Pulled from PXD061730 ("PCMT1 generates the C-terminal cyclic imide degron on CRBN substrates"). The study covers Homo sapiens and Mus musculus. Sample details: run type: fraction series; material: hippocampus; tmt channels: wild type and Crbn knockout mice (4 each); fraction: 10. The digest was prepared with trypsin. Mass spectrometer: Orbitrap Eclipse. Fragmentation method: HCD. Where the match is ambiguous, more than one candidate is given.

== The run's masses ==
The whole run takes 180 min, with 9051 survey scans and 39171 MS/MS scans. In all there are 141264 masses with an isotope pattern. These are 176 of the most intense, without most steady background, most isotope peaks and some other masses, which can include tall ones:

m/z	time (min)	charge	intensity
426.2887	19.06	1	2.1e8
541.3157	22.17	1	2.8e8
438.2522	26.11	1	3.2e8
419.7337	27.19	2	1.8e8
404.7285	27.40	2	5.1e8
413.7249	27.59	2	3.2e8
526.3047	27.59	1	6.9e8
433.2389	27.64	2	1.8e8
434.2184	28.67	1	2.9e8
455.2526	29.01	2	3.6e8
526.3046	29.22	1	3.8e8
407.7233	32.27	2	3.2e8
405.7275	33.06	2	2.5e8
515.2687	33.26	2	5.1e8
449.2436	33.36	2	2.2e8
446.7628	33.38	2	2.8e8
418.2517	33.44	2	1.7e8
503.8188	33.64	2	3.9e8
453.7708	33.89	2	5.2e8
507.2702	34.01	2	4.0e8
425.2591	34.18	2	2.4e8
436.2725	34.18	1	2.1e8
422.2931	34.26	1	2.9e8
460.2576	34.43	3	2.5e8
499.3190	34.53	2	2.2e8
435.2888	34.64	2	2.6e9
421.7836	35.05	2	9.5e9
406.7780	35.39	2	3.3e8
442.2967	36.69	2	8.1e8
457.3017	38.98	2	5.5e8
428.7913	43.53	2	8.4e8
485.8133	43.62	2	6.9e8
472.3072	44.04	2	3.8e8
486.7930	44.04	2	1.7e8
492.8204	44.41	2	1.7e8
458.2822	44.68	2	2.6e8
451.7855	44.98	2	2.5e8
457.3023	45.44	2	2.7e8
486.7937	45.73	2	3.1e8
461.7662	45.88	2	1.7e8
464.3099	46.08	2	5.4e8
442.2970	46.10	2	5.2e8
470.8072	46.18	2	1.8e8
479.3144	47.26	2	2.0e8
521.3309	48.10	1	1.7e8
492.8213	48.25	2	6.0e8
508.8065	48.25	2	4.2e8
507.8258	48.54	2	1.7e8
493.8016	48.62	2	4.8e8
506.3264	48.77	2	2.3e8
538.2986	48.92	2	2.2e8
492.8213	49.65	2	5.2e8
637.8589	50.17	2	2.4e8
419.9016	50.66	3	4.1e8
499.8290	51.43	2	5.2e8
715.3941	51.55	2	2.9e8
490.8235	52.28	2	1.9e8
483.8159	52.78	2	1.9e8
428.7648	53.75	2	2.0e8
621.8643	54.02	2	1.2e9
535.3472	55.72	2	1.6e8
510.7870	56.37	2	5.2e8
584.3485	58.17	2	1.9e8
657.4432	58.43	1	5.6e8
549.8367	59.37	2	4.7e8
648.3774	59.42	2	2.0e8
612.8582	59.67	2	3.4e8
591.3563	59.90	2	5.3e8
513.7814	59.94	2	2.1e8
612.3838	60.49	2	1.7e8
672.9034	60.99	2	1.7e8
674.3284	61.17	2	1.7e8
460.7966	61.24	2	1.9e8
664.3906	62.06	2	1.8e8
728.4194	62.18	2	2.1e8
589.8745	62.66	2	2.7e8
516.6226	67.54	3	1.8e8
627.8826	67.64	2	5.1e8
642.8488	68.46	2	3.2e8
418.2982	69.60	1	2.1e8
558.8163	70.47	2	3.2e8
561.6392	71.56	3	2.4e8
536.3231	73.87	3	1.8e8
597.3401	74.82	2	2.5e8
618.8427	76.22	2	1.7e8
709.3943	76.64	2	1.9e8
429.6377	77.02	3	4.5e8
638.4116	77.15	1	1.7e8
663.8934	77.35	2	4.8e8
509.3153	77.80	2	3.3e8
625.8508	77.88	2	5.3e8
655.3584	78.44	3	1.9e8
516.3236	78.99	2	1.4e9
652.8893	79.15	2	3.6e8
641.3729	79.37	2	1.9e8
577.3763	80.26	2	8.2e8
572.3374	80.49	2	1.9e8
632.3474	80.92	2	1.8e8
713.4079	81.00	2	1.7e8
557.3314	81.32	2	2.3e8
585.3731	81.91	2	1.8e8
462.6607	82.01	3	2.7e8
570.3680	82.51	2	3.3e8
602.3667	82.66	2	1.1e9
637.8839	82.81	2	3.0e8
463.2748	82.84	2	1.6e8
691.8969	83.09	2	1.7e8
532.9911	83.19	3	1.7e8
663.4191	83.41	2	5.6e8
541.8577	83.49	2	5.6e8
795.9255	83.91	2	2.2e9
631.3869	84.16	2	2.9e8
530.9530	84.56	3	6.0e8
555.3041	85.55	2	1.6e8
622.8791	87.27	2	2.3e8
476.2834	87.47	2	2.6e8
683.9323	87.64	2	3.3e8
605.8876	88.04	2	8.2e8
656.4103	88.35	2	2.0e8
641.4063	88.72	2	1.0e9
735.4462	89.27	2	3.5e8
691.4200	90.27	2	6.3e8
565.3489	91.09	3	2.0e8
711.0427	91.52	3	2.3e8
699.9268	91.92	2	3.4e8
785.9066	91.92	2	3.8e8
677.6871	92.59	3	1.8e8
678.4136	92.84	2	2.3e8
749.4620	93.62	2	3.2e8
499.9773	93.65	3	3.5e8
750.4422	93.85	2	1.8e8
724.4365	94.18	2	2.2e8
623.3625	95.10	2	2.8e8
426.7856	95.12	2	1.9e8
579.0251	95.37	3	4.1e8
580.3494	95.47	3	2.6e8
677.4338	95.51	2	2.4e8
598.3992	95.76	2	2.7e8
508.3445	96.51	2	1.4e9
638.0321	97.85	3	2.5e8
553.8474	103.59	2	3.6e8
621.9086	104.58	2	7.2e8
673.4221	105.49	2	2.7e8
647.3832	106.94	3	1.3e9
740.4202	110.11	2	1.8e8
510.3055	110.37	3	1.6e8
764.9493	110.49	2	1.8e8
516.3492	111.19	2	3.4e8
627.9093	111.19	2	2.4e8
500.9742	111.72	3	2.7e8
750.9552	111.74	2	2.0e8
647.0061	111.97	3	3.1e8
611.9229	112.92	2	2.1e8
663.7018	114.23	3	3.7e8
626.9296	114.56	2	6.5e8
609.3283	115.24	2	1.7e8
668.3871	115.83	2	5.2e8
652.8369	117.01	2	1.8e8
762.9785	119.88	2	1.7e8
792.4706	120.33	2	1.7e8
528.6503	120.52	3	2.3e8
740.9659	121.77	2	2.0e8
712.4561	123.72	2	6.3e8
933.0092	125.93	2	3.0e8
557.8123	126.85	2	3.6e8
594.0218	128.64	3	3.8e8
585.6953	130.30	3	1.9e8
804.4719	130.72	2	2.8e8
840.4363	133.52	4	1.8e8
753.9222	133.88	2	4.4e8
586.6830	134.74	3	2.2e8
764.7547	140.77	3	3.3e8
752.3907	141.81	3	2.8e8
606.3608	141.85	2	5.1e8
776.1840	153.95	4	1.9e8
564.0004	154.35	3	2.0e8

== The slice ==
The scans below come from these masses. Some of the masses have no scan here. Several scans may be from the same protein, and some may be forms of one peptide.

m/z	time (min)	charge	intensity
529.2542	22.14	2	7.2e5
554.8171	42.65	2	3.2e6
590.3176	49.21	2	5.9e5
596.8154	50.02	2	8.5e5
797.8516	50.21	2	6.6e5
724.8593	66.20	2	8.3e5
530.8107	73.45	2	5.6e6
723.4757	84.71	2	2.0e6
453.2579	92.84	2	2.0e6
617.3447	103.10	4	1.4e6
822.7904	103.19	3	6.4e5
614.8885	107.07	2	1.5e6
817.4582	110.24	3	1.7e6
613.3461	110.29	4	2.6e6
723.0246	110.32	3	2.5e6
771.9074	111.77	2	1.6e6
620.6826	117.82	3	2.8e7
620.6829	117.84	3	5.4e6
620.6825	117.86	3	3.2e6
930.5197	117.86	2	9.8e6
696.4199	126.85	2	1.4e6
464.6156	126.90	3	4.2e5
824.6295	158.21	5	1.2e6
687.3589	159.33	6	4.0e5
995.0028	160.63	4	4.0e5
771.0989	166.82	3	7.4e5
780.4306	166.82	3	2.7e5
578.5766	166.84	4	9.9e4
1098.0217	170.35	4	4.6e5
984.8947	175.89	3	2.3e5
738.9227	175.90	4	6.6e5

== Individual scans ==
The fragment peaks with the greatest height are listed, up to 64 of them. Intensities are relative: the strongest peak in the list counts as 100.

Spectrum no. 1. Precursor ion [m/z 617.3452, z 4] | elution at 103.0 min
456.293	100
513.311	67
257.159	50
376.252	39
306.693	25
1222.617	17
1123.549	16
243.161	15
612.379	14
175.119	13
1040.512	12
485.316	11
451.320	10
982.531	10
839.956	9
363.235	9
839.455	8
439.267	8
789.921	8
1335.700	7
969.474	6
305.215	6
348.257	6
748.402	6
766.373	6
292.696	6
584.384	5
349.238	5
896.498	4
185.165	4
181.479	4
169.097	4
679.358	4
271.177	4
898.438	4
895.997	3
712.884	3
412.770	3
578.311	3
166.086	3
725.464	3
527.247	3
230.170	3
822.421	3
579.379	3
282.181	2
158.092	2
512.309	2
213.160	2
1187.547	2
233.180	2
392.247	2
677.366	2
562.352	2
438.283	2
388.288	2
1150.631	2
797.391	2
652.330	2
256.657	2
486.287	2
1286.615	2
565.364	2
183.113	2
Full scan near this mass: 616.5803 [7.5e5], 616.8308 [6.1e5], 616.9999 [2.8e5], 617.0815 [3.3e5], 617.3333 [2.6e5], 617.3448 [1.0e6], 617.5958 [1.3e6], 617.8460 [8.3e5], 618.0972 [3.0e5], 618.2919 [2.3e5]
Interpretation: [+304.2071]-AHVIVM[+15.9949]AATNRPNSIDPALR
Confidence: 99%
Peak labels:
| m/z | ion |
|---|---|
| 456.293 | y4 |
| 513.311 | b2 |
| 257.159 | b2++ |
| 376.252 | b1 |
| 306.693 | b3++ |
| 612.379 | b3 |
| 175.119 | y1 |
| 485.316 | a2 |
| 982.531 | y9 |
| 839.956 | b13-NH3++ |
| 363.235 | b4++ |
| 439.267 | y4-NH3 |
| 305.215 | intact tag |
| 348.257 | a1 |
| 748.402 | y14++ |
| 584.384 | a3 |
| 185.165 | int. VI-CO |
| 169.097 | int. PA |
| 271.177 | y2-NH3 |
| 712.884 | y13++ |
| 412.770 | b5++ |
| 725.464 | b4 |
| 527.247 | int. PNSID |
| 282.181 | int. PAL |
| 158.092 | y1-NH3 |
| 213.160 | int. VI |
| 677.366 | y12++ |
| 438.283 | y4-H2O |
| 486.287 | b6++ |

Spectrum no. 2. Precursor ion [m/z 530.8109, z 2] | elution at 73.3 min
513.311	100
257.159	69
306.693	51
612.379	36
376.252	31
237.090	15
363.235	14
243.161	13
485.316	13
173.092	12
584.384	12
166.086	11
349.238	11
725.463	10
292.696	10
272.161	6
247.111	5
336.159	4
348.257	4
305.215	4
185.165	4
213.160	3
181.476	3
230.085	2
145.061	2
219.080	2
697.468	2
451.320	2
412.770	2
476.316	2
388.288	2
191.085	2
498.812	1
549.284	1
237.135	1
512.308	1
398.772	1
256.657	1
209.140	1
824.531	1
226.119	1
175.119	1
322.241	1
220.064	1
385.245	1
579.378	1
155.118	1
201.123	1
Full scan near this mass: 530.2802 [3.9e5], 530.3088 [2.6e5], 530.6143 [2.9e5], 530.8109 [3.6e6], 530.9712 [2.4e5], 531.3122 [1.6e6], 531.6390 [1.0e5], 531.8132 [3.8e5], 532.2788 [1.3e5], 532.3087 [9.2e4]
Relative to scan 1, the neutral mass is about 1405.74 Da lighter. Shared peaks include that scan's b1, b2, b3, b4, b4++ and b5++.
Interpretation: [+304.2071]-AHVIVM[+15.9949]A
Confidence: 98%
Peak labels:
| m/z | ion |
|---|---|
| 513.311 | b2 |
| 612.379 | b3 |
| 376.252 | b1 |
| 237.090 | y2 |
| 363.235 | b4++ |
| 485.316 | a2 |
| 173.092 | y2-CH4SO |
| 584.384 | a3 |
| 725.463 | b4 |
| 272.161 | y3-CH4SO |
| 247.111 | int. VM[+15.9949] |
| 336.159 | y3 |
| 348.257 | a1 |
| 305.215 | intact tag |
| 185.165 | int. VI-CO |
| 213.160 | int. VI |
| 219.080 | y2-H2O |
| 697.468 | a4 |
| 412.770 | b5++ |
| 498.812 | p-CH4SO++ |
| 237.135 | int. HV |
| 209.140 | int. HV-CO |
| 824.531 | b5 |
| 385.245 | y4-CH4SO |

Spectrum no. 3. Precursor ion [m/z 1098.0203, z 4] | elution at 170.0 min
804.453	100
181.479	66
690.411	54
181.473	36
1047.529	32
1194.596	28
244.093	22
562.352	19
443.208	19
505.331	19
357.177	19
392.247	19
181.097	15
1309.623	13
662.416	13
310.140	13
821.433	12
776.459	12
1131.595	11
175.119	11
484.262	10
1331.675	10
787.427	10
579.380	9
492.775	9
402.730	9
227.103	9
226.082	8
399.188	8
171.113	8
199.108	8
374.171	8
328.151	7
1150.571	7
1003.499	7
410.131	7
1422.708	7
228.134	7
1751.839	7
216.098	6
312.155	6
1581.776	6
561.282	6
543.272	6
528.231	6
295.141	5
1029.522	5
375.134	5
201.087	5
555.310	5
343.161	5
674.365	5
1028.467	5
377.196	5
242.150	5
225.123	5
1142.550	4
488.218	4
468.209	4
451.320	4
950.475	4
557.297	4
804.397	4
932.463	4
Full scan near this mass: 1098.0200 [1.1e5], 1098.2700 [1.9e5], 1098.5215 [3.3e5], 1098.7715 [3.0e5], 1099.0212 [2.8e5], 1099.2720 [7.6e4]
Interpretation: no peptide assigned

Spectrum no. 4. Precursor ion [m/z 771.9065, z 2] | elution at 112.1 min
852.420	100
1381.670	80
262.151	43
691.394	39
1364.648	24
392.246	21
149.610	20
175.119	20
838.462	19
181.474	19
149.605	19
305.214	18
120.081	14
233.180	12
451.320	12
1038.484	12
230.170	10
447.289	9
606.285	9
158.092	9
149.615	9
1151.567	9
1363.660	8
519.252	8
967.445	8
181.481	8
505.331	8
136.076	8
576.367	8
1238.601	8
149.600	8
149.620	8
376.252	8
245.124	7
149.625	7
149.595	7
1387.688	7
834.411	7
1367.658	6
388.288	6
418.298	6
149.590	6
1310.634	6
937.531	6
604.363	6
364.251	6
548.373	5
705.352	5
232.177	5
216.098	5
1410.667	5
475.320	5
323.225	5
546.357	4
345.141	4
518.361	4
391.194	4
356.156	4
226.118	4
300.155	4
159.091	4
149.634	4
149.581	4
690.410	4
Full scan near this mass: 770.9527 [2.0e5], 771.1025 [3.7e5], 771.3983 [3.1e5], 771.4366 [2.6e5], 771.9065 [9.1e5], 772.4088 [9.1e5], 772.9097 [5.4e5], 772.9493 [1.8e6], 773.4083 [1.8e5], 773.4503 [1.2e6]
Interpretation: [+304.2071]-SIADFVSGAESR
Confidence: 99%
Peak labels:
| m/z | ion |
|---|---|
| 852.420 | y8 |
| 262.151 | y2 |
| 691.394 | b4 |
| 392.246 | b1 |
| 175.119 | y1 |
| 838.462 | b5 |
| 305.214 | intact tag |
| 120.081 | immonium F |
| 1038.484 | y10 |
| 606.285 | y6 |
| 158.092 | y1-NH3 |
| 1151.567 | y11 |
| 519.252 | y5 |
| 967.445 | y9 |
| 505.331 | b2 |
| 576.367 | b3 |
| 245.124 | y2-NH3 |
| 834.411 | y8-H2O |
| 937.531 | b6 |
| 364.251 | a1 |
| 548.373 | a3 |
| 705.352 | y7 |
| 216.098 | int. SGA |
| 345.141 | int. SGAE |
| 391.194 | y3 |
| 300.155 | int. IAD |

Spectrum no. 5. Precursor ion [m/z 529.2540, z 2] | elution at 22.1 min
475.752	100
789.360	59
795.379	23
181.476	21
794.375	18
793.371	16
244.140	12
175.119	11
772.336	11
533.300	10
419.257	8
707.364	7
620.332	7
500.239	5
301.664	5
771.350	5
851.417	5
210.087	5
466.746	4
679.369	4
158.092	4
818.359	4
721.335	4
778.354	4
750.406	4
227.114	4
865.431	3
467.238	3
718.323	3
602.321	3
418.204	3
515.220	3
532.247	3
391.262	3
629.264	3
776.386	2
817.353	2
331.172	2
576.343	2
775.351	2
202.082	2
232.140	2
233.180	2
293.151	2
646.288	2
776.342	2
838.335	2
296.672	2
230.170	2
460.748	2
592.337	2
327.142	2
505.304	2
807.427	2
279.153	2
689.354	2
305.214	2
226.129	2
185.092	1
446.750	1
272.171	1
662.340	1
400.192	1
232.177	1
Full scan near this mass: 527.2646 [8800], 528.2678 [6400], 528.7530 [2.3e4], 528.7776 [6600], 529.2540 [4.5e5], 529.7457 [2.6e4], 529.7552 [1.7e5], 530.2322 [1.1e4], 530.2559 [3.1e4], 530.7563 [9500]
Interpretation: no reliable match

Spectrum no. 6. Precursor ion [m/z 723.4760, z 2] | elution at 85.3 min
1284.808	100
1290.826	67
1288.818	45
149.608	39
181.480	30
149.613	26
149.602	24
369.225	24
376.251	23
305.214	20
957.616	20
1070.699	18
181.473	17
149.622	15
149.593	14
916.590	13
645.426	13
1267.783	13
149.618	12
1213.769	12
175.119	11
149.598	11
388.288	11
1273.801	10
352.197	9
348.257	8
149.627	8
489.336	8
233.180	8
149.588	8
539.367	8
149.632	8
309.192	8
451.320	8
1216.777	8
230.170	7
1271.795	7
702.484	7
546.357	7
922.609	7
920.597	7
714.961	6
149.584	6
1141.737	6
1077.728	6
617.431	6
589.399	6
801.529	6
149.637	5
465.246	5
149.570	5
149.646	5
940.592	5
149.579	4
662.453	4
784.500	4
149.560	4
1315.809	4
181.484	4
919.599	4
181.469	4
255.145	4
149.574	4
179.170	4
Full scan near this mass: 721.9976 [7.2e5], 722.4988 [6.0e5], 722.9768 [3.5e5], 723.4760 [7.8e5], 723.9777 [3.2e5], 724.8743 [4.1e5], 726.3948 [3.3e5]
Interpretation: [+304.2071]-AIGVK[+304.2071]PPR
Confidence: 99%
Peak labels:
| m/z | ion |
|---|---|
| 369.225 | y3 |
| 376.251 | b1 |
| 305.214 | intact tag |
| 957.616 | y6 |
| 1070.699 | y7 |
| 645.426 | b4 |
| 175.119 | y1 |
| 352.197 | y3-NH3 |
| 348.257 | a1 |
| 489.336 | b2 |
| 539.367 | b5++ |
| 702.484 | int. IGVK[+304.2071] |
| 546.357 | b3 |
| 714.961 | p-NH3++ |
| 1077.728 | b5 |
| 617.431 | a4 |
| 589.399 | int. GVK[+304.2071] |
| 801.529 | y4 |
| 940.592 | y6-NH3 |
| 784.500 | y4-NH3 |
| 255.145 | y2-NH3 |

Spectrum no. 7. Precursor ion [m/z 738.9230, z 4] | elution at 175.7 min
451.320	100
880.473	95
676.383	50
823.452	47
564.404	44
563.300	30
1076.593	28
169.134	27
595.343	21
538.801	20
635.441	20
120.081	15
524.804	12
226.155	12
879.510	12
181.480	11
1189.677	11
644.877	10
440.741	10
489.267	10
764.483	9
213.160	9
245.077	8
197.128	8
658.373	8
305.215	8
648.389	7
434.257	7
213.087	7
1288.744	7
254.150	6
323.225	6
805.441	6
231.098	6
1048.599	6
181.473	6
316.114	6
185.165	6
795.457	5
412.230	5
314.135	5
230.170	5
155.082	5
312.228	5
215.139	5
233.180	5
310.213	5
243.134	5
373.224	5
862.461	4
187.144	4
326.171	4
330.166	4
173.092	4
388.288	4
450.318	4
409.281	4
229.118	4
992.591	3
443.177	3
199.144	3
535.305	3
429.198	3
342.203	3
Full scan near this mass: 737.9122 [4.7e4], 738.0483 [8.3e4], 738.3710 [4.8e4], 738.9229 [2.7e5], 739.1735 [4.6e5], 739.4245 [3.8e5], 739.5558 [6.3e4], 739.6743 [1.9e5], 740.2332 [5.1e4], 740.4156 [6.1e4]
Interpretation: [+304.2071]-EEIFGPVLVVLETETLDEAIK[+304.2071]
Confidence: 99%
Peak labels:
| m/z | ion |
|---|---|
| 451.320 | y1 |
| 880.473 | b5 |
| 676.383 | b3 |
| 823.452 | b4 |
| 564.404 | y2 |
| 563.300 | b2 |
| 1076.593 | b7 |
| 169.134 | int. PV-CO |
| 635.441 | y3 |
| 120.081 | immonium F |
| 879.510 | y5 |
| 1189.677 | b8 |
| 764.483 | y4 |
| 213.160 | int. VL |
| 245.077 | int. DE |
| 197.128 | int. PV |
| 658.373 | b3-H2O |
| 305.215 | intact tag |
| 648.389 | a3 |
| 434.257 | b1 |
| 213.087 | int. ET-H2O |
| 1288.744 | b9 |
| 254.150 | int. GPV |
| 805.441 | b4-H2O |
| 231.098 | int. ET |
| 1048.599 | a7 |
| 316.114 | int. DEA |
| 185.165 | int. VL-CO |
| 795.457 | a4 |
| 155.082 | int. GP |
| 312.228 | int. VLV |
| 215.139 | int. TL |
| 310.213 | int. PVL |
| 243.134 | int. EI |
| 862.461 | b5-H2O |
| 187.144 | int. TL-CO |
| 330.166 | int. TLD |
| 409.281 | int. PVLV |
| 229.118 | int. LD |
| 992.591 | y6 |
| 199.144 | int. VV |
| 535.305 | a2 |
| 429.198 | int. LDEA |
| 342.203 | int. VLE |

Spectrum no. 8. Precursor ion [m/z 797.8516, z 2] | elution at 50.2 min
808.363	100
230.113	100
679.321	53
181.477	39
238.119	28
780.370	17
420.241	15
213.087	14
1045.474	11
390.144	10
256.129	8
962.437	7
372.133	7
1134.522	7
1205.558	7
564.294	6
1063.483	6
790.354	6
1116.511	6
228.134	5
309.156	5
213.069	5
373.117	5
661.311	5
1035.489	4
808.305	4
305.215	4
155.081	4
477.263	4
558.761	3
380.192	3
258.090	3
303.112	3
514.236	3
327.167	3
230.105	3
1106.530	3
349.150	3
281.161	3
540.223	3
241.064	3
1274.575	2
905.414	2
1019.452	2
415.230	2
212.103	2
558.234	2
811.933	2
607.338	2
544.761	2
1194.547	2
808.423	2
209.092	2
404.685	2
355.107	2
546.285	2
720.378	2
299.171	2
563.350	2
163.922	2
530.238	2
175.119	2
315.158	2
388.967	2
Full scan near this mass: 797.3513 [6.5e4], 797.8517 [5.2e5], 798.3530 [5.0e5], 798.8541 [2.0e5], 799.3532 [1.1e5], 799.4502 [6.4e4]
Interpretation: [+304.2071]-DGSDEPGTAAC[+57.0215]PN
Confidence: 99%
Peak labels:
| m/z | ion |
|---|---|
| 808.363 | b5 |
| 230.113 | y2 |
| 679.321 | b4 |
| 238.119 | int. PGT-H2O |
| 780.370 | a5 |
| 420.241 | b1 |
| 213.087 | y2-NH3 |
| 1045.474 | b8-H2O |
| 390.144 | y3 |
| 256.129 | int. PGT |
| 962.437 | b7 |
| 372.133 | y3-H2O |
| 1134.522 | b9 |
| 1205.558 | b10 |
| 564.294 | b3 |
| 1063.483 | b8 |
| 790.354 | b5-H2O |
| 1116.511 | b9-H2O |
| 373.117 | y3-NH3 |
| 661.311 | b4-H2O |
| 1035.489 | a8 |
| 305.215 | intact tag |
| 155.081 | int. PG |
| 477.263 | b2 |
| 258.090 | int. C[+57.0215]P |
| 303.112 | int. AAC[+57.0215] |
| 327.167 | int. PGTA |
| 1106.530 | a9 |
| 905.414 | b6 |
| 212.103 | y2-H2O |
| 558.234 | int. PGTAAC[+57.0215] |
| 546.285 | b3-H2O |

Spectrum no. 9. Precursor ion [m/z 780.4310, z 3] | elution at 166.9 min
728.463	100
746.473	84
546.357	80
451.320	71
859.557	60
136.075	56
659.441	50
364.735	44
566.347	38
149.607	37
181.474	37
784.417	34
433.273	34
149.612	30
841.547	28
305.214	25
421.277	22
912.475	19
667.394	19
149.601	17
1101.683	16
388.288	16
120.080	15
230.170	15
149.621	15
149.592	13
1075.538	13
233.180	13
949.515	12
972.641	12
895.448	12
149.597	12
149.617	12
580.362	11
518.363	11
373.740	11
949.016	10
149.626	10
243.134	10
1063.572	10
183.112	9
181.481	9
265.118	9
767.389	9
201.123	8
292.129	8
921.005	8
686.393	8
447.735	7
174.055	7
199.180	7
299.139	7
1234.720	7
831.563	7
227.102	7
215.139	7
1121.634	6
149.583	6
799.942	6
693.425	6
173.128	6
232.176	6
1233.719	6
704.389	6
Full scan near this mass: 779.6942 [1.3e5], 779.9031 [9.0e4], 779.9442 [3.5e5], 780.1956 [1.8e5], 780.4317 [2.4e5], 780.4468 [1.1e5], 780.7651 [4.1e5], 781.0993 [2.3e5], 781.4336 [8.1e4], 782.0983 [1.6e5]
Interpretation: [+304.2071]-GALLSLIEYYQW[+31.9898]DK[+304.2071]
Confidence: 90%
Peak labels:
| m/z | ion |
|---|---|
| 728.463 | b5-H2O |
| 746.473 | b5 |
| 546.357 | b3 |
| 451.320 | y1 |
| 859.557 | b6 |
| 136.075 | immonium Y |
| 659.441 | b4 |
| 566.347 | y2 |
| 784.417 | y3 |
| 433.273 | b2 |
| 841.547 | b6-H2O |
| 305.214 | intact tag |
| 912.475 | y4 |
| 1101.683 | b8 |
| 1075.538 | y5 |
| 972.641 | b7 |
| 895.448 | y4-NH3 |
| 518.363 | a3 |
| 243.134 | int. IE |
| 183.112 | int. LS-H2O |
| 767.389 | y3-NH3 |
| 201.123 | int. LS |
| 292.129 | int. YQ |
| 447.735 | y4-H2O++ |
| 831.563 | a6 |
| 215.139 | int. IE-CO |
| 173.128 | int. LS-CO |

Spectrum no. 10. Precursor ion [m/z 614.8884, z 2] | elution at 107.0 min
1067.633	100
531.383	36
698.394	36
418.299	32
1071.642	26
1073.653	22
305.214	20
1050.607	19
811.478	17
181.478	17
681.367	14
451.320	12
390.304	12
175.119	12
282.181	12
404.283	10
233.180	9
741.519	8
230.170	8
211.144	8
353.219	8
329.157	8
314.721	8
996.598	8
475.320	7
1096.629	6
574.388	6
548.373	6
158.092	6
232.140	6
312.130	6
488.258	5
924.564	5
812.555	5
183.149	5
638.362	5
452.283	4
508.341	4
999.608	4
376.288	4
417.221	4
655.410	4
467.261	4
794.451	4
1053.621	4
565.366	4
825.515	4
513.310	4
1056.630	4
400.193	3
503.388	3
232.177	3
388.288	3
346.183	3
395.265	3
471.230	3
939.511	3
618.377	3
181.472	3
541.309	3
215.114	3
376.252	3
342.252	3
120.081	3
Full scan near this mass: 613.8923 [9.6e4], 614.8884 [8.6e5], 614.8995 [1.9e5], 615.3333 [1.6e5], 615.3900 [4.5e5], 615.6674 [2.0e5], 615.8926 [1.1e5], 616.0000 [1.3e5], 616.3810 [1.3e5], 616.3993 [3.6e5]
Interpretation: [+304.2071]-LLPLAANGR
Confidence: 99%
Peak labels:
| m/z | ion |
|---|---|
| 531.383 | b2 |
| 698.394 | y7 |
| 418.299 | b1 |
| 305.214 | intact tag |
| 811.478 | y8 |
| 681.367 | y7-NH3 |
| 390.304 | a1 |
| 175.119 | y1 |
| 282.181 | int. PLA |
| 741.519 | b4 |
| 353.219 | int. PLAA |
| 329.157 | y3-NH3 |
| 158.092 | y1-NH3 |
| 232.140 | y2 |
| 488.258 | y5 |
| 812.555 | b5 |
| 417.221 | y4 |
| 467.261 | int. PLAAN |
| 794.451 | y8-NH3 |
| 400.193 | y4-NH3 |
| 503.388 | a2 |
| 346.183 | y3 |
| 395.265 | int. LPLA |
| 471.230 | y5-NH3 |
| 215.114 | y2-NH3 |

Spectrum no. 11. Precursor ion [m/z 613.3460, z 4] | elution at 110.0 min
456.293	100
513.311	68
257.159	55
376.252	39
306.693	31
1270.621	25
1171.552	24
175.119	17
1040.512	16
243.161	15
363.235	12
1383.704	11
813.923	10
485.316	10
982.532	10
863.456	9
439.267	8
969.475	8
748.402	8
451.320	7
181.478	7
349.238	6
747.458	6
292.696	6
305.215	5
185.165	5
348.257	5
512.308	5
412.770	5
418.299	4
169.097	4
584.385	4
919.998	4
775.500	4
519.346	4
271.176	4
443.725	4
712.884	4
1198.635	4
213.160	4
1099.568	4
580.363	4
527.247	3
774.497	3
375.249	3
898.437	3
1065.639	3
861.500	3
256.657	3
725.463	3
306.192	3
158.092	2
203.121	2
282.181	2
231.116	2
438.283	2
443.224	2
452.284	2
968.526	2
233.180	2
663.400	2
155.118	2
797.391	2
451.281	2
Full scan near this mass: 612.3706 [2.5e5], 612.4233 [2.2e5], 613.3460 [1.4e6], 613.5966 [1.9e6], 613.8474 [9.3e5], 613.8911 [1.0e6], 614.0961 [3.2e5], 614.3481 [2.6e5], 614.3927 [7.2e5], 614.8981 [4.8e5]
Relative to scan 1, the neutral mass is about 16.00 Da lighter. The peaks in common include that scan's b4, b4++, b5++, y1, y4, y9, y13++ and y14++.
Interpretation: [+304.2071]-AHVIVMAATNRPNSIDPALR
Confidence: 99%
Peak labels:
| m/z | ion |
|---|---|
| 456.293 | y4 |
| 513.311 | b2 |
| 257.159 | b2++ |
| 376.252 | b1 |
| 306.693 | b3++ |
| 175.119 | y1 |
| 363.235 | b4++ |
| 813.923 | y15++ |
| 485.316 | a2 |
| 982.532 | y9 |
| 863.456 | y16++ |
| 439.267 | y4-NH3 |
| 748.402 | y14++ |
| 305.215 | intact tag |
| 185.165 | int. VI-CO |
| 348.257 | a1 |
| 412.770 | b5++ |
| 169.097 | int. PA |
| 584.385 | a3 |
| 919.998 | y17++ |
| 271.176 | y2-NH3 |
| 712.884 | y13++ |
| 213.160 | int. VI |
| 527.247 | int. PNSID |
| 725.463 | b4 |
| 158.092 | y1-NH3 |
| 203.121 | int. VM-CO |
| 282.181 | int. PAL |
| 231.116 | int. VM |
| 438.283 | y4-H2O |

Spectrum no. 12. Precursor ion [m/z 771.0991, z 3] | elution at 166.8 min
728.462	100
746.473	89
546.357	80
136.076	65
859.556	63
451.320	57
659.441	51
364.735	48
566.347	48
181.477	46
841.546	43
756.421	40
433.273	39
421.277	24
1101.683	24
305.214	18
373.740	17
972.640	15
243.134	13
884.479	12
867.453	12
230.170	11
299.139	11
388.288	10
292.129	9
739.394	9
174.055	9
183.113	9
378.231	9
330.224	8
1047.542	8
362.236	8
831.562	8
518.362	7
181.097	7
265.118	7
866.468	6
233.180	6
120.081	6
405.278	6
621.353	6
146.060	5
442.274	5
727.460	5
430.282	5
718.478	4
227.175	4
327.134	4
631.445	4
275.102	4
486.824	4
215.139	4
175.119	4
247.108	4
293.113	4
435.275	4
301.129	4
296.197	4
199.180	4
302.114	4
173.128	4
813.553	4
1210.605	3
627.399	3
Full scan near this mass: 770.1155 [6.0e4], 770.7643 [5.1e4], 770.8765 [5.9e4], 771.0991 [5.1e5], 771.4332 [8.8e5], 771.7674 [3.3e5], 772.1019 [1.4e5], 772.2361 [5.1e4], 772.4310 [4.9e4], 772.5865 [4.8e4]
Compared with scan 9, the neutral mass is about 28.00 Da lighter. The peaks in common include scan 9's b3, b4, b5, b6, b7, b8, y1 and y2. Moved by the same mass: that scan's y3 to 756.421, y4 to 884.479, y5 to 1047.542.
Interpretation: [+304.2071]-GALLSLIEYYQW[+3.9949]DK[+304.2071]
Confidence: 90%
Peak labels:
| m/z | ion |
|---|---|
| 728.462 | b5-H2O |
| 746.473 | b5 |
| 546.357 | b3 |
| 136.076 | immonium Y |
| 859.556 | b6 |
| 451.320 | y1 |
| 659.441 | b4 |
| 566.347 | y2 |
| 841.546 | b6-H2O |
| 756.421 | y3 |
| 433.273 | b2 |
| 1101.683 | b8 |
| 305.214 | intact tag |
| 972.640 | b7 |
| 243.134 | int. IE |
| 884.479 | y4 |
| 867.453 | y4-NH3 |
| 299.139 | int. YY-CO |
| 292.129 | int. YQ |
| 739.394 | y3-NH3 |
| 1047.542 | y5 |
| 362.236 | b1 |
| 831.562 | a6 |
| 518.362 | a3 |
| 265.118 | int. EY-CO |
| 866.468 | y4-H2O |
| 405.278 | a2 |
| 718.478 | a5 |
| 227.175 | int. LL |
| 327.134 | int. YY |
| 631.445 | a4 |
| 275.102 | int. EY-H2O |
| 215.139 | int. IE-CO |
| 293.113 | int. EY |
| 199.180 | int. LL-CO |
| 1210.605 | y6 |

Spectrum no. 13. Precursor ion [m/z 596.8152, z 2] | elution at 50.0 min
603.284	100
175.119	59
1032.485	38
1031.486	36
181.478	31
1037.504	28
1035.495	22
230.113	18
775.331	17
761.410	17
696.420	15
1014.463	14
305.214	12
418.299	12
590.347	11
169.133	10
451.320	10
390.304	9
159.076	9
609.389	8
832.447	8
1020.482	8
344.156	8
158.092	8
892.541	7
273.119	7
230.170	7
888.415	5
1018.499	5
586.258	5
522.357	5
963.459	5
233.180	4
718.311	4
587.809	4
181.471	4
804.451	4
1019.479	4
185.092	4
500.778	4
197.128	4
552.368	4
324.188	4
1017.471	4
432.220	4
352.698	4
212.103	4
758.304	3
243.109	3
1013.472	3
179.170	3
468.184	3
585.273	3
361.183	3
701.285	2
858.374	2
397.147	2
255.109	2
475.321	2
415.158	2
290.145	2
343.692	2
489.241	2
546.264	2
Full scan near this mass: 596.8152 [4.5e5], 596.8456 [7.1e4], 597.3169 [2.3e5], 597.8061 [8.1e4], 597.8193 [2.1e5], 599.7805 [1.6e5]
Interpretation: [+304.2071]-IGDGGGAADR
Confidence: 99%
Peak labels:
| m/z | ion |
|---|---|
| 603.284 | y7 |
| 175.119 | y1 |
| 775.331 | y9 |
| 761.410 | b6 |
| 305.214 | intact tag |
| 418.299 | b1 |
| 590.347 | b3 |
| 390.304 | a1 |
| 832.447 | b7 |
| 344.156 | y3-NH3 |
| 158.092 | y1-NH3 |
| 273.119 | y2-NH3 |
| 586.258 | y7-NH3 |
| 718.311 | y8 |
| 587.809 | p-H2O++ |
| 804.451 | a7 |
| 432.220 | y4 |
| 758.304 | y9-NH3 |
| 243.109 | int. GGGA |
| 585.273 | y7-H2O |
| 361.183 | y3 |
| 701.285 | y8-NH3 |
| 475.321 | b2 |
| 290.145 | y2 |
| 489.241 | y5 |
| 546.264 | y6 |

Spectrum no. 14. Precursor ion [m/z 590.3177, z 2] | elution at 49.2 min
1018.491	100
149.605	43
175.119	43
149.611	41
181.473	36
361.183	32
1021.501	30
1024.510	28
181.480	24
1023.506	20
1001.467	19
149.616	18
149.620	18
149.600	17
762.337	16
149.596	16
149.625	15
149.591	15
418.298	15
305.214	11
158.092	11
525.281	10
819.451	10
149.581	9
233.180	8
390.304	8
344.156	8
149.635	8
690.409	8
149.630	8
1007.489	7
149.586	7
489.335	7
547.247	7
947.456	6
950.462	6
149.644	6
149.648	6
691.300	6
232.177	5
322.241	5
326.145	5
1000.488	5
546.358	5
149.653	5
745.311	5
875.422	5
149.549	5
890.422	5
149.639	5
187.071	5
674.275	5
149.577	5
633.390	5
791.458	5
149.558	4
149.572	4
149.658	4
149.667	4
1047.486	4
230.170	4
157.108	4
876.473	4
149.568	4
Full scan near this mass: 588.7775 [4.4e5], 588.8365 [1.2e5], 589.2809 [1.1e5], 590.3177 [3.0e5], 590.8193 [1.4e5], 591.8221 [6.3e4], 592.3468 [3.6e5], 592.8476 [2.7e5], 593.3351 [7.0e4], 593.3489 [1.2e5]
Interpretation: [+304.2071]-LAGSGEGER
Confidence: 99%
Peak labels:
| m/z | ion |
|---|---|
| 175.119 | y1 |
| 361.183 | y3 |
| 762.337 | y8 |
| 418.298 | b1 |
| 305.214 | intact tag |
| 158.092 | y1-NH3 |
| 819.451 | b6 |
| 390.304 | a1 |
| 344.156 | y3-NH3 |
| 690.409 | b5 |
| 489.335 | b2 |
| 547.247 | y5 |
| 691.300 | y7 |
| 546.358 | b3 |
| 745.311 | y8-NH3 |
| 674.275 | y7-NH3 |
| 633.390 | b4 |
| 791.458 | a6 |
| 157.108 | y1-H2O |
| 876.473 | b7 |

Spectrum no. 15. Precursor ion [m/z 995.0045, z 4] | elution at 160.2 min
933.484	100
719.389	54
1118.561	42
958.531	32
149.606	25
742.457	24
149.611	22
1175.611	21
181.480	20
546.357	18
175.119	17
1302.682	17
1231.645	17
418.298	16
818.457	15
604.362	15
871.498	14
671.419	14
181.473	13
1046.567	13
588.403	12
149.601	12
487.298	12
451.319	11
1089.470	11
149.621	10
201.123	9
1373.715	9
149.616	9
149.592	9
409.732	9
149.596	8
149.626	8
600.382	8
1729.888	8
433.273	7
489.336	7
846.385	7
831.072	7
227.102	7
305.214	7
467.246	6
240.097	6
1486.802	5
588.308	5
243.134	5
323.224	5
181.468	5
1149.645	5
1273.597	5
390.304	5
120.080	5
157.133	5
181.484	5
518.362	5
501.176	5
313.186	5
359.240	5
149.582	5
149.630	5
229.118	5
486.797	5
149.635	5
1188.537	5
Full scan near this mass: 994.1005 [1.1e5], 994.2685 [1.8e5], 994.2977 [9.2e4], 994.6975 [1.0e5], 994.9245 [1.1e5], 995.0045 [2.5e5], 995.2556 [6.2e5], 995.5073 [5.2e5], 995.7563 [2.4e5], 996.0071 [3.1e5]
Interpretation: [+304.2071]-LADDVDLEQVANETHGHVGADLAALC[+57.0215]SEAALQAIR
Confidence: 99%
Peak labels:
| m/z | ion |
|---|---|
| 933.484 | b6 |
| 719.389 | b4 |
| 1118.561 | y10 |
| 958.531 | y9 |
| 742.457 | y7 |
| 1175.611 | b8 |
| 175.119 | y1 |
| 1302.682 | y12 |
| 1231.645 | y11 |
| 418.298 | b1 |
| 818.457 | b5 |
| 604.362 | b3 |
| 871.498 | y8 |
| 671.419 | y6 |
| 1046.567 | b7 |
| 487.298 | y4 |
| 201.123 | int. DL-CO |
| 1373.715 | y13 |
| 600.382 | y5 |
| 1729.888 | y17 |
| 489.336 | b2 |
| 831.072 | b21+++ |
| 305.214 | intact tag |
| 1486.802 | y14 |
| 243.134 | int. LE |
| 390.304 | a1 |
| 313.186 | int. ALQ |
| 359.240 | y3 |
| 229.118 | int. DL |

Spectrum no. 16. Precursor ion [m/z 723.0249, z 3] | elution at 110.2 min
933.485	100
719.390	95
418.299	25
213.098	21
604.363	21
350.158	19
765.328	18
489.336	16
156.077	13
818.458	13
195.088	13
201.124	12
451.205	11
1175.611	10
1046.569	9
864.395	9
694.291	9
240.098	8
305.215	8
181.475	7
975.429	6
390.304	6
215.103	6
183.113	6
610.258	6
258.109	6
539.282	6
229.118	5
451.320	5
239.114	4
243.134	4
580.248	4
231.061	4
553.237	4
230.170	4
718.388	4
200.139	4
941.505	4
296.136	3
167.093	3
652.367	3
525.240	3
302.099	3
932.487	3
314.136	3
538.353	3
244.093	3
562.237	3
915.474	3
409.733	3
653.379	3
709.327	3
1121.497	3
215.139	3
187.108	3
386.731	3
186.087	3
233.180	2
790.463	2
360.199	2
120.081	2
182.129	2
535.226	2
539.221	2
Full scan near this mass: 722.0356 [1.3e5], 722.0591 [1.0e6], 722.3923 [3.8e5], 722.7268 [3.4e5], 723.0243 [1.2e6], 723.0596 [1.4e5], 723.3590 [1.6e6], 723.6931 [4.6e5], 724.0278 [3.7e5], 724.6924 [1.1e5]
Relative to scan 15, this peptide measures about 1809.94 Da lighter. Shared peaks include that scan's b1, b2, b3, b4, b5, b6, b7 and b8.
Interpretation: [+304.2071]-LADDVDLEQVANETHGH
Confidence: 99%
Peak labels:
| m/z | ion |
|---|---|
| 933.485 | b6 |
| 719.390 | b4 |
| 418.299 | b1 |
| 213.098 | y2 |
| 604.363 | b3 |
| 350.158 | y3 |
| 765.328 | y7 |
| 489.336 | b2 |
| 156.077 | y1 |
| 818.458 | b5 |
| 195.088 | y2-H2O |
| 201.124 | int. DL-CO |
| 451.205 | y4 |
| 1175.611 | b8 |
| 1046.569 | b7 |
| 864.395 | y8 |
| 694.291 | y6 |
| 240.098 | int. EQ-H2O |
| 305.215 | intact tag |
| 975.429 | y9-NH3 |
| 390.304 | a1 |
| 215.103 | int. DV |
| 258.109 | int. EQ |
| 229.118 | int. DL |
| 239.114 | int. TH |
| 243.134 | int. LE |
| 580.248 | y5 |
| 231.061 | int. DD |
| 296.136 | int. THG |
| 302.099 | int. ADD |
| 244.093 | int. NE |
| 562.237 | y5-H2O |
| 915.474 | b6-H2O |
| 1121.497 | y10 |
| 215.139 | int. LE-CO |
| 187.108 | int. DV-CO |
| 186.087 | int. AN |
| 790.463 | a5 |

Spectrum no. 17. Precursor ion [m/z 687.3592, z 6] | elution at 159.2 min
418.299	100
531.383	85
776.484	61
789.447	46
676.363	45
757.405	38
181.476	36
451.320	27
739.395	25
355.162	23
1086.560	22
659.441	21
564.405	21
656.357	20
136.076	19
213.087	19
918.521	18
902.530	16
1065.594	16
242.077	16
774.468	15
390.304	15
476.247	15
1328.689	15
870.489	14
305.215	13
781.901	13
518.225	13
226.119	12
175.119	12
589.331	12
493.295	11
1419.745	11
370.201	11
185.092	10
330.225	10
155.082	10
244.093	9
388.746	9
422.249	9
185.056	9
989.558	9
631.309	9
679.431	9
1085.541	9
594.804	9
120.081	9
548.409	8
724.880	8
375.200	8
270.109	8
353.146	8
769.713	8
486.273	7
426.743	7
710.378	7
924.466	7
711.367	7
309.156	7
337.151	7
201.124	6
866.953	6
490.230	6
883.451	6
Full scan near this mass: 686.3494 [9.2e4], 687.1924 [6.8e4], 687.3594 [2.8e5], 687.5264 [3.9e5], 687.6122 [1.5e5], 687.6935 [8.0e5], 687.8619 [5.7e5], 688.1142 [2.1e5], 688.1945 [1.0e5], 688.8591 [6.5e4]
Interpretation: [+304.2071]-LLQDSGAPDGTLNIIHGQHDAVNFIC[+57.0215]DHPDIK[+304.2071]
Confidence: 99%
Peak labels:
| m/z | ion |
|---|---|
| 418.299 | b1 |
| 531.383 | b2 |
| 776.484 | y4 |
| 451.320 | y1 |
| 659.441 | b3 |
| 564.405 | y2 |
| 213.087 | int. PD |
| 918.521 | b6 |
| 774.468 | b4 |
| 390.304 | a1 |
| 305.215 | intact tag |
| 781.901 | y10++ |
| 226.119 | int. GAP |
| 185.092 | int. PD-CO |
| 244.093 | int. QD |
| 388.746 | y4++ |
| 989.558 | b7 |
| 679.431 | y3 |
| 1085.541 | y16++ |
| 594.804 | y7++ |
| 120.081 | immonium F |
| 724.880 | y9++ |
| 375.200 | int. NFI |
| 270.109 | int. PDG |
| 769.713 | y17+++ |
| 924.466 | y13++ |
| 866.953 | y12++ |

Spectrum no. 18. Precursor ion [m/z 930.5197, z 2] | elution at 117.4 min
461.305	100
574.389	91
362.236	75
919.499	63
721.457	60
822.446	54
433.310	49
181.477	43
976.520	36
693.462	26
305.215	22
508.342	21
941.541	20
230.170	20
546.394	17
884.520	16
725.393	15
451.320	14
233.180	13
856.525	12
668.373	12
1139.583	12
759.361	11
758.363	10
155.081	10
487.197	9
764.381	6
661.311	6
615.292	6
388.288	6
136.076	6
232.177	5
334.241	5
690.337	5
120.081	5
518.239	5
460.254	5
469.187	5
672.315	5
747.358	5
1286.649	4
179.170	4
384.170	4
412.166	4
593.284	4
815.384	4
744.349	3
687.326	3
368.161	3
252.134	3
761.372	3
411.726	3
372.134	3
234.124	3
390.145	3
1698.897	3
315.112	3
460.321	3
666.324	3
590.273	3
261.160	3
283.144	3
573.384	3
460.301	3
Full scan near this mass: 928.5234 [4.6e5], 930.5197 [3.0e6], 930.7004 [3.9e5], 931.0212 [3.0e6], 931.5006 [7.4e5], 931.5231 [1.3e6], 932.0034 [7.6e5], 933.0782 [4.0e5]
Interpretation: [+304.2071]-GVLFYGPPGC[+57.0215]GK[+304.2071]
Confidence: 99%
Peak labels:
| m/z | ion |
|---|---|
| 461.305 | b2 |
| 574.389 | b3 |
| 362.236 | b1 |
| 919.499 | y6 |
| 721.457 | b4 |
| 822.446 | y5 |
| 433.310 | a2 |
| 976.520 | y7 |
| 693.462 | a4 |
| 305.215 | intact tag |
| 508.342 | y2 |
| 941.541 | b6 |
| 546.394 | a3 |
| 884.520 | b5 |
| 725.393 | y4 |
| 451.320 | y1 |
| 856.525 | a5 |
| 668.373 | y3 |
| 1139.583 | y8 |
| 155.081 | int. GP |
| 136.076 | immonium Y |
| 334.241 | a1 |
| 120.081 | immonium F |
| 460.254 | y6++ |
| 469.187 | int. PPGC[+57.0215]G |
| 1286.649 | y9 |
| 412.166 | int. PPGC[+57.0215] |
| 368.161 | int. FYG |
| 252.134 | int. GPP |
| 372.134 | int. PGC[+57.0215]G |
| 315.112 | int. PGC[+57.0215] |
| 261.160 | int. LF |

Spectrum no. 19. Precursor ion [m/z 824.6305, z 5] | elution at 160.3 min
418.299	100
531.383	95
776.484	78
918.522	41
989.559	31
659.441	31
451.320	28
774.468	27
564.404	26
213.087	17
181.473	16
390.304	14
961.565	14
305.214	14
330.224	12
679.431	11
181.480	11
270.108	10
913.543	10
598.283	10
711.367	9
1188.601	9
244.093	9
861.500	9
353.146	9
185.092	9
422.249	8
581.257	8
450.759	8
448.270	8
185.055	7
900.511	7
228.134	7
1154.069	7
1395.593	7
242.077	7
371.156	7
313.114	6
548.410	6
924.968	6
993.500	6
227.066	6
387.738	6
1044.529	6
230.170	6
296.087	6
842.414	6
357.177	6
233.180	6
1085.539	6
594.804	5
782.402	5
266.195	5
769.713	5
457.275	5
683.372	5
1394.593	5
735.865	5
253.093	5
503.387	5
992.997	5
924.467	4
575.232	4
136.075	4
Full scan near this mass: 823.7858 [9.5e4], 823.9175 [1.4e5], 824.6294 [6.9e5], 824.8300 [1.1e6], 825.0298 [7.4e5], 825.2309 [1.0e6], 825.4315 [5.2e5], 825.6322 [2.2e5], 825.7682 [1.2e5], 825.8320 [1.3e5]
The same neutral mass as scan 17, in a different charge state. Shared peaks include that scan's y1, y2, y3, y4, y7++, y13++, y16++ and y17+++.
Interpretation: [+304.2071]-LLQDSGAPDGTLNIIHGQHDAVNFIC[+57.0215]DHPDIK[+304.2071]
Confidence: 99%
Peak labels:
| m/z | ion |
|---|---|
| 418.299 | b1 |
| 531.383 | b2 |
| 776.484 | y4 |
| 918.522 | b6 |
| 989.559 | b7 |
| 659.441 | b3 |
| 451.320 | y1 |
| 774.468 | b4 |
| 564.404 | y2 |
| 213.087 | int. PD |
| 390.304 | a1 |
| 961.565 | a7 |
| 305.214 | intact tag |
| 679.431 | y3 |
| 270.108 | int. PDG |
| 913.543 | y5 |
| 598.283 | int. PDGTLN |
| 1188.601 | y7 |
| 244.093 | int. QD |
| 861.500 | b5 |
| 185.092 | int. PD-CO |
| 448.270 | y5-H2O++ |
| 900.511 | b6-H2O |
| 228.134 | int. LN |
| 1154.069 | y17++ |
| 371.156 | int. PDGT |
| 924.968 | y13++ 13C |
| 993.500 | y14++ 13C |
| 357.177 | int. LQD |
| 1085.539 | y16++ |
| 594.804 | y7++ |
| 769.713 | y17+++ |
| 457.275 | y5++ |
| 253.093 | int. HD |
| 503.387 | a2 |
| 992.997 | y14++ |
| 924.467 | y13++ |

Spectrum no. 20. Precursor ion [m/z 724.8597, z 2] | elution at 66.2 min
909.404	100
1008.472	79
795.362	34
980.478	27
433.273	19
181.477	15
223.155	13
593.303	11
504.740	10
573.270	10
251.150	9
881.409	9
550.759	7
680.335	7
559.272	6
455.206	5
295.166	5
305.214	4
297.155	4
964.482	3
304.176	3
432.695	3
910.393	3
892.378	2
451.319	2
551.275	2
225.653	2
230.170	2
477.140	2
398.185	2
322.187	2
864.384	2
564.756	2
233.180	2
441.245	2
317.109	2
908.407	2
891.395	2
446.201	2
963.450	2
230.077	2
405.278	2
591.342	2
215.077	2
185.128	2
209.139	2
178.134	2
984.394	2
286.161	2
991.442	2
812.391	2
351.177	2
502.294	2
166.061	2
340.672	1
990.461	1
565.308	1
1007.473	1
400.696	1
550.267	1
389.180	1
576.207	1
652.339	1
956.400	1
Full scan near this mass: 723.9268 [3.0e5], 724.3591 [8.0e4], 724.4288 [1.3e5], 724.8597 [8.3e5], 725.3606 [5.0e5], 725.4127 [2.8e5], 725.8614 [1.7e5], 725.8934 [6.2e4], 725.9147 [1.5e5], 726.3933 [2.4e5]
Interpretation: [+304.2071]-QC[+57.0215]SDNVHIAT
Confidence: 99%
Peak labels:
| m/z | ion |
|---|---|
| 909.404 | b5 |
| 1008.472 | b6 |
| 795.362 | b4 |
| 980.478 | a6 |
| 433.273 | b1 |
| 223.155 | int. HI-CO |
| 593.303 | b2 |
| 573.270 | b7++ |
| 251.150 | int. HI |
| 881.409 | a5 |
| 680.335 | b3 |
| 305.214 | intact tag |
| 892.378 | b5-NH3 |
| 477.140 | int. C[+57.0215]SDN |
| 322.187 | int. HIA |
| 564.756 | b7-NH3++ |
| 441.245 | y4 |
| 317.109 | int. SDN |
| 891.395 | b5-H2O |
| 230.077 | int. DN |
| 405.278 | a1 |
| 185.128 | int. IA |
| 991.442 | b6-NH3 |
| 351.177 | int. NVH |
| 990.461 | b6-H2O |
| 565.308 | a2 |
| 652.339 | a3 |

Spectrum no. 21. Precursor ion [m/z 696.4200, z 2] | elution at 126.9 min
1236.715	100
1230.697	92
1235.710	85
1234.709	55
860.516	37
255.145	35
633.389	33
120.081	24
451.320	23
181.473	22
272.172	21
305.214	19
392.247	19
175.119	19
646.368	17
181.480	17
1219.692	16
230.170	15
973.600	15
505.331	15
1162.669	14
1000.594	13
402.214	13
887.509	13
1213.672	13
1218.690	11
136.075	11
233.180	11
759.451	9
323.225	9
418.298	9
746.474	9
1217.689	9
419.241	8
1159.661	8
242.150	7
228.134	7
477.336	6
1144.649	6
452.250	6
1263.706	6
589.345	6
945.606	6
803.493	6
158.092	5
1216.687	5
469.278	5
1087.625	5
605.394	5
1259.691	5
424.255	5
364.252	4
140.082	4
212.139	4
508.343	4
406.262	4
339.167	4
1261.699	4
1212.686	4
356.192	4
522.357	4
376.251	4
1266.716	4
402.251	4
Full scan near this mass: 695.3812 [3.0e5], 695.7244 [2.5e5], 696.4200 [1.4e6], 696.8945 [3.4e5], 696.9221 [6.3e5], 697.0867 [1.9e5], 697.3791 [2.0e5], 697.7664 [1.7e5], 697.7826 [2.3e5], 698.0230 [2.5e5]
Interpretation: [+304.2071]-SIQIGGLFPR
Confidence: 99%
Peak labels:
| m/z | ion |
|---|---|
| 860.516 | b6 |
| 255.145 | y2-NH3 |
| 633.389 | b3 |
| 120.081 | immonium F |
| 272.172 | y2 |
| 305.214 | intact tag |
| 392.247 | b1 |
| 175.119 | y1 |
| 646.368 | y6 |
| 973.600 | b7 |
| 505.331 | b2 |
| 1000.594 | y9 |
| 402.214 | y3-NH3 |
| 887.509 | y8 |
| 759.451 | y7 |
| 746.474 | b4 |
| 419.241 | y3 |
| 228.134 | int. IGG |
| 477.336 | a2 |
| 589.345 | y5 |
| 945.606 | a7 |
| 803.493 | b5 |
| 158.092 | y1-NH3 |
| 605.394 | a3 |
| 364.252 | a1 |
| 356.192 | int. QIGG |

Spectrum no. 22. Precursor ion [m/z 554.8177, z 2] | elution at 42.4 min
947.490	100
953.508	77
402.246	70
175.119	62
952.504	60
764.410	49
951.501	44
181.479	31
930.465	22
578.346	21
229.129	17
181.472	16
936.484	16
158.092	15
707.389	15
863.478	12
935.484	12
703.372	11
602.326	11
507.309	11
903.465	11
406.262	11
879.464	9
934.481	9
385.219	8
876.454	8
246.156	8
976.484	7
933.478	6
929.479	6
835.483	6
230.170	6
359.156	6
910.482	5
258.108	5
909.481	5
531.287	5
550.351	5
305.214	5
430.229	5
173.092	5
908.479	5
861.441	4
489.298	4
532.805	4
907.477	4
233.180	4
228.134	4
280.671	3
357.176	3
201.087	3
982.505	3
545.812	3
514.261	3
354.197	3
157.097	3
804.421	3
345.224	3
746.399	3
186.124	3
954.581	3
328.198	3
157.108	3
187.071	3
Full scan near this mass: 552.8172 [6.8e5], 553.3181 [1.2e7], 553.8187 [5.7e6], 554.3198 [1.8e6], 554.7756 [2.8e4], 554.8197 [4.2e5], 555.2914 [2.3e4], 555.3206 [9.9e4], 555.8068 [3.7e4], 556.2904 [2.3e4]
Interpretation: [+304.2071]-TTAEGVAR
Confidence: 99%
Peak labels:
| m/z | ion |
|---|---|
| 402.246 | y4 |
| 175.119 | y1 |
| 764.410 | b5 |
| 578.346 | b3 |
| 229.129 | y2-NH3 |
| 158.092 | y1-NH3 |
| 707.389 | b4 |
| 863.478 | b6 |
| 703.372 | y7 |
| 602.326 | y6 |
| 507.309 | b2 |
| 406.262 | b1 |
| 385.219 | y4-NH3 |
| 246.156 | y2 |
| 835.483 | a6 |
| 359.156 | int. TAEG |
| 258.108 | int. AEG |
| 531.287 | y5 |
| 550.351 | a3 |
| 305.214 | intact tag |
| 489.298 | b2-H2O |
| 228.134 | int. GVA |
| 357.176 | int. AEGV |
| 545.812 | p-H2O++ |
| 514.261 | y5-NH3 |
| 345.224 | y3 |
| 746.399 | b5-H2O |
| 328.198 | y3-NH3 |
| 157.108 | y1-H2O |

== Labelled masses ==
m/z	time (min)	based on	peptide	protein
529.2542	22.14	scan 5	unknown	-
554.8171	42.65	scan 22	[+304.2071]-TTAEGVAR	Gria2 (or a close relative)
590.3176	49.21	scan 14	[+304.2071]-LAGSGEGER	Pggt1b
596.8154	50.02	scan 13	[+304.2071]-IGDGGGAADR	Vcp
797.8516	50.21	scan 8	[+304.2071]-DGSDEPGTAAC[+57.0215]PN	Prkcsh
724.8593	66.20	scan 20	[+304.2071]-QC[+57.0215]SDNVHIAT	Pggt1b
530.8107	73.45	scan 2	[+304.2071]-AHVIVM[+15.9949]A	Vcp
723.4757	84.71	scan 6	[+304.2071]-AIGVK[+304.2071]PPR	Vcp
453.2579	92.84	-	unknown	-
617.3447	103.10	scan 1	[+304.2071]-AHVIVM[+15.9949]AATNRPNSIDPALR	Vcp
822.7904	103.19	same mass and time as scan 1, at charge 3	[+304.2071]-AHVIVM[+15.9949]AATNRPNSIDPALR	Vcp
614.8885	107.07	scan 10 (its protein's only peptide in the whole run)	[+304.2071]-LLPLAANGR	UPF0598 protein C8orf82 homolog (Q8VE95) (or a close relative) (rests on one peptide)
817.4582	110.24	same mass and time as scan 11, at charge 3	[+304.2071]-AHVIVMAATNRPNSIDPALR	Vcp
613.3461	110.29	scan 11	[+304.2071]-AHVIVMAATNRPNSIDPALR	Vcp
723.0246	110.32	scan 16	[+304.2071]-LADDVDLEQVANETHGH	Vcp
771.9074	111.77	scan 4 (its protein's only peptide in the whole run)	[+304.2071]-SIADFVSGAESR	Olfm3 (rests on one peptide)
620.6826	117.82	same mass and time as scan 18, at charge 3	[+304.2071]-GVLFYGPPGC[+57.0215]GK[+304.2071]	Vcp
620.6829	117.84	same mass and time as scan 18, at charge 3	[+304.2071]-GVLFYGPPGC[+57.0215]GK[+304.2071]	Vcp
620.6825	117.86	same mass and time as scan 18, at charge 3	[+304.2071]-GVLFYGPPGC[+57.0215]GK[+304.2071]	Vcp
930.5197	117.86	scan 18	[+304.2071]-GVLFYGPPGC[+57.0215]GK[+304.2071]	Vcp
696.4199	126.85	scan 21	[+304.2071]-SIQIGGLFPR	Gria2
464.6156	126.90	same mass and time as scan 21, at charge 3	[+304.2071]-SIQIGGLFPR	Gria2
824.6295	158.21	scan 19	[+304.2071]-LLQDSGAPDGTLNIIHGQHDAVNFIC[+57.0215]DHPDIK[+304.2071]	Aldh6a1
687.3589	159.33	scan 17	[+304.2071]-LLQDSGAPDGTLNIIHGQHDAVNFIC[+57.0215]DHPDIK[+304.2071]	Aldh6a1
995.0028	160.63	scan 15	[+304.2071]-LADDVDLEQVANETHGHVGADLAALC[+57.0215]SEAALQAIR	Vcp
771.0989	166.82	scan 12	[+304.2071]-GALLSLIEYYQW[+3.9949]DK[+304.2071]	Gria2
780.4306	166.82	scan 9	[+304.2071]-GALLSLIEYYQW[+31.9898]DK[+304.2071]	Gria2
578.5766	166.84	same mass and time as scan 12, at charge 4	[+304.2071]-GALLSLIEYYQW[+3.9949]DK[+304.2071]	Gria2
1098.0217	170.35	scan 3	unknown	-
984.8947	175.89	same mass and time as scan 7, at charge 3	[+304.2071]-EEIFGPVLVVLETETLDEAIK[+304.2071]	Aldh6a1
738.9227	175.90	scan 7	[+304.2071]-EEIFGPVLVVLETETLDEAIK[+304.2071]	Aldh6a1

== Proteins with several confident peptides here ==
- Scans 1, 2, 6, 11, 13, 15, 16 and 18: 7 peptides of Transitional endoplasmic reticulum ATPase (Vcp, Q01853). These scans cover residues 232-239, 339-358, 390-424, 513-524 and 590-599 of its 806 residues.
- Scans 7, 17 and 19: 2 peptides of Methylmalonate-semialdehyde/malonate-semialdehyde dehydrogenase [acylating], mitochondrial (Aldh6a1, Q9EQ20). These scans cover residues 224-255 and 416-436 of its 535 residues.
- Scans 9, 12, 21 and 22: 3 peptides of Glutamate receptor 2 (Gria2, P23819). These scans cover residues 26-35, 134-147 and 706-713 of its 883 residues. 1 of the peptides could also come from a close relative.
- Scans 14 and 20: 2 peptides of Geranylgeranyl transferase type-1 subunit beta (Pggt1b, Q8BUY9). These scans cover residues 9-17 and 368-377 of its 377 residues.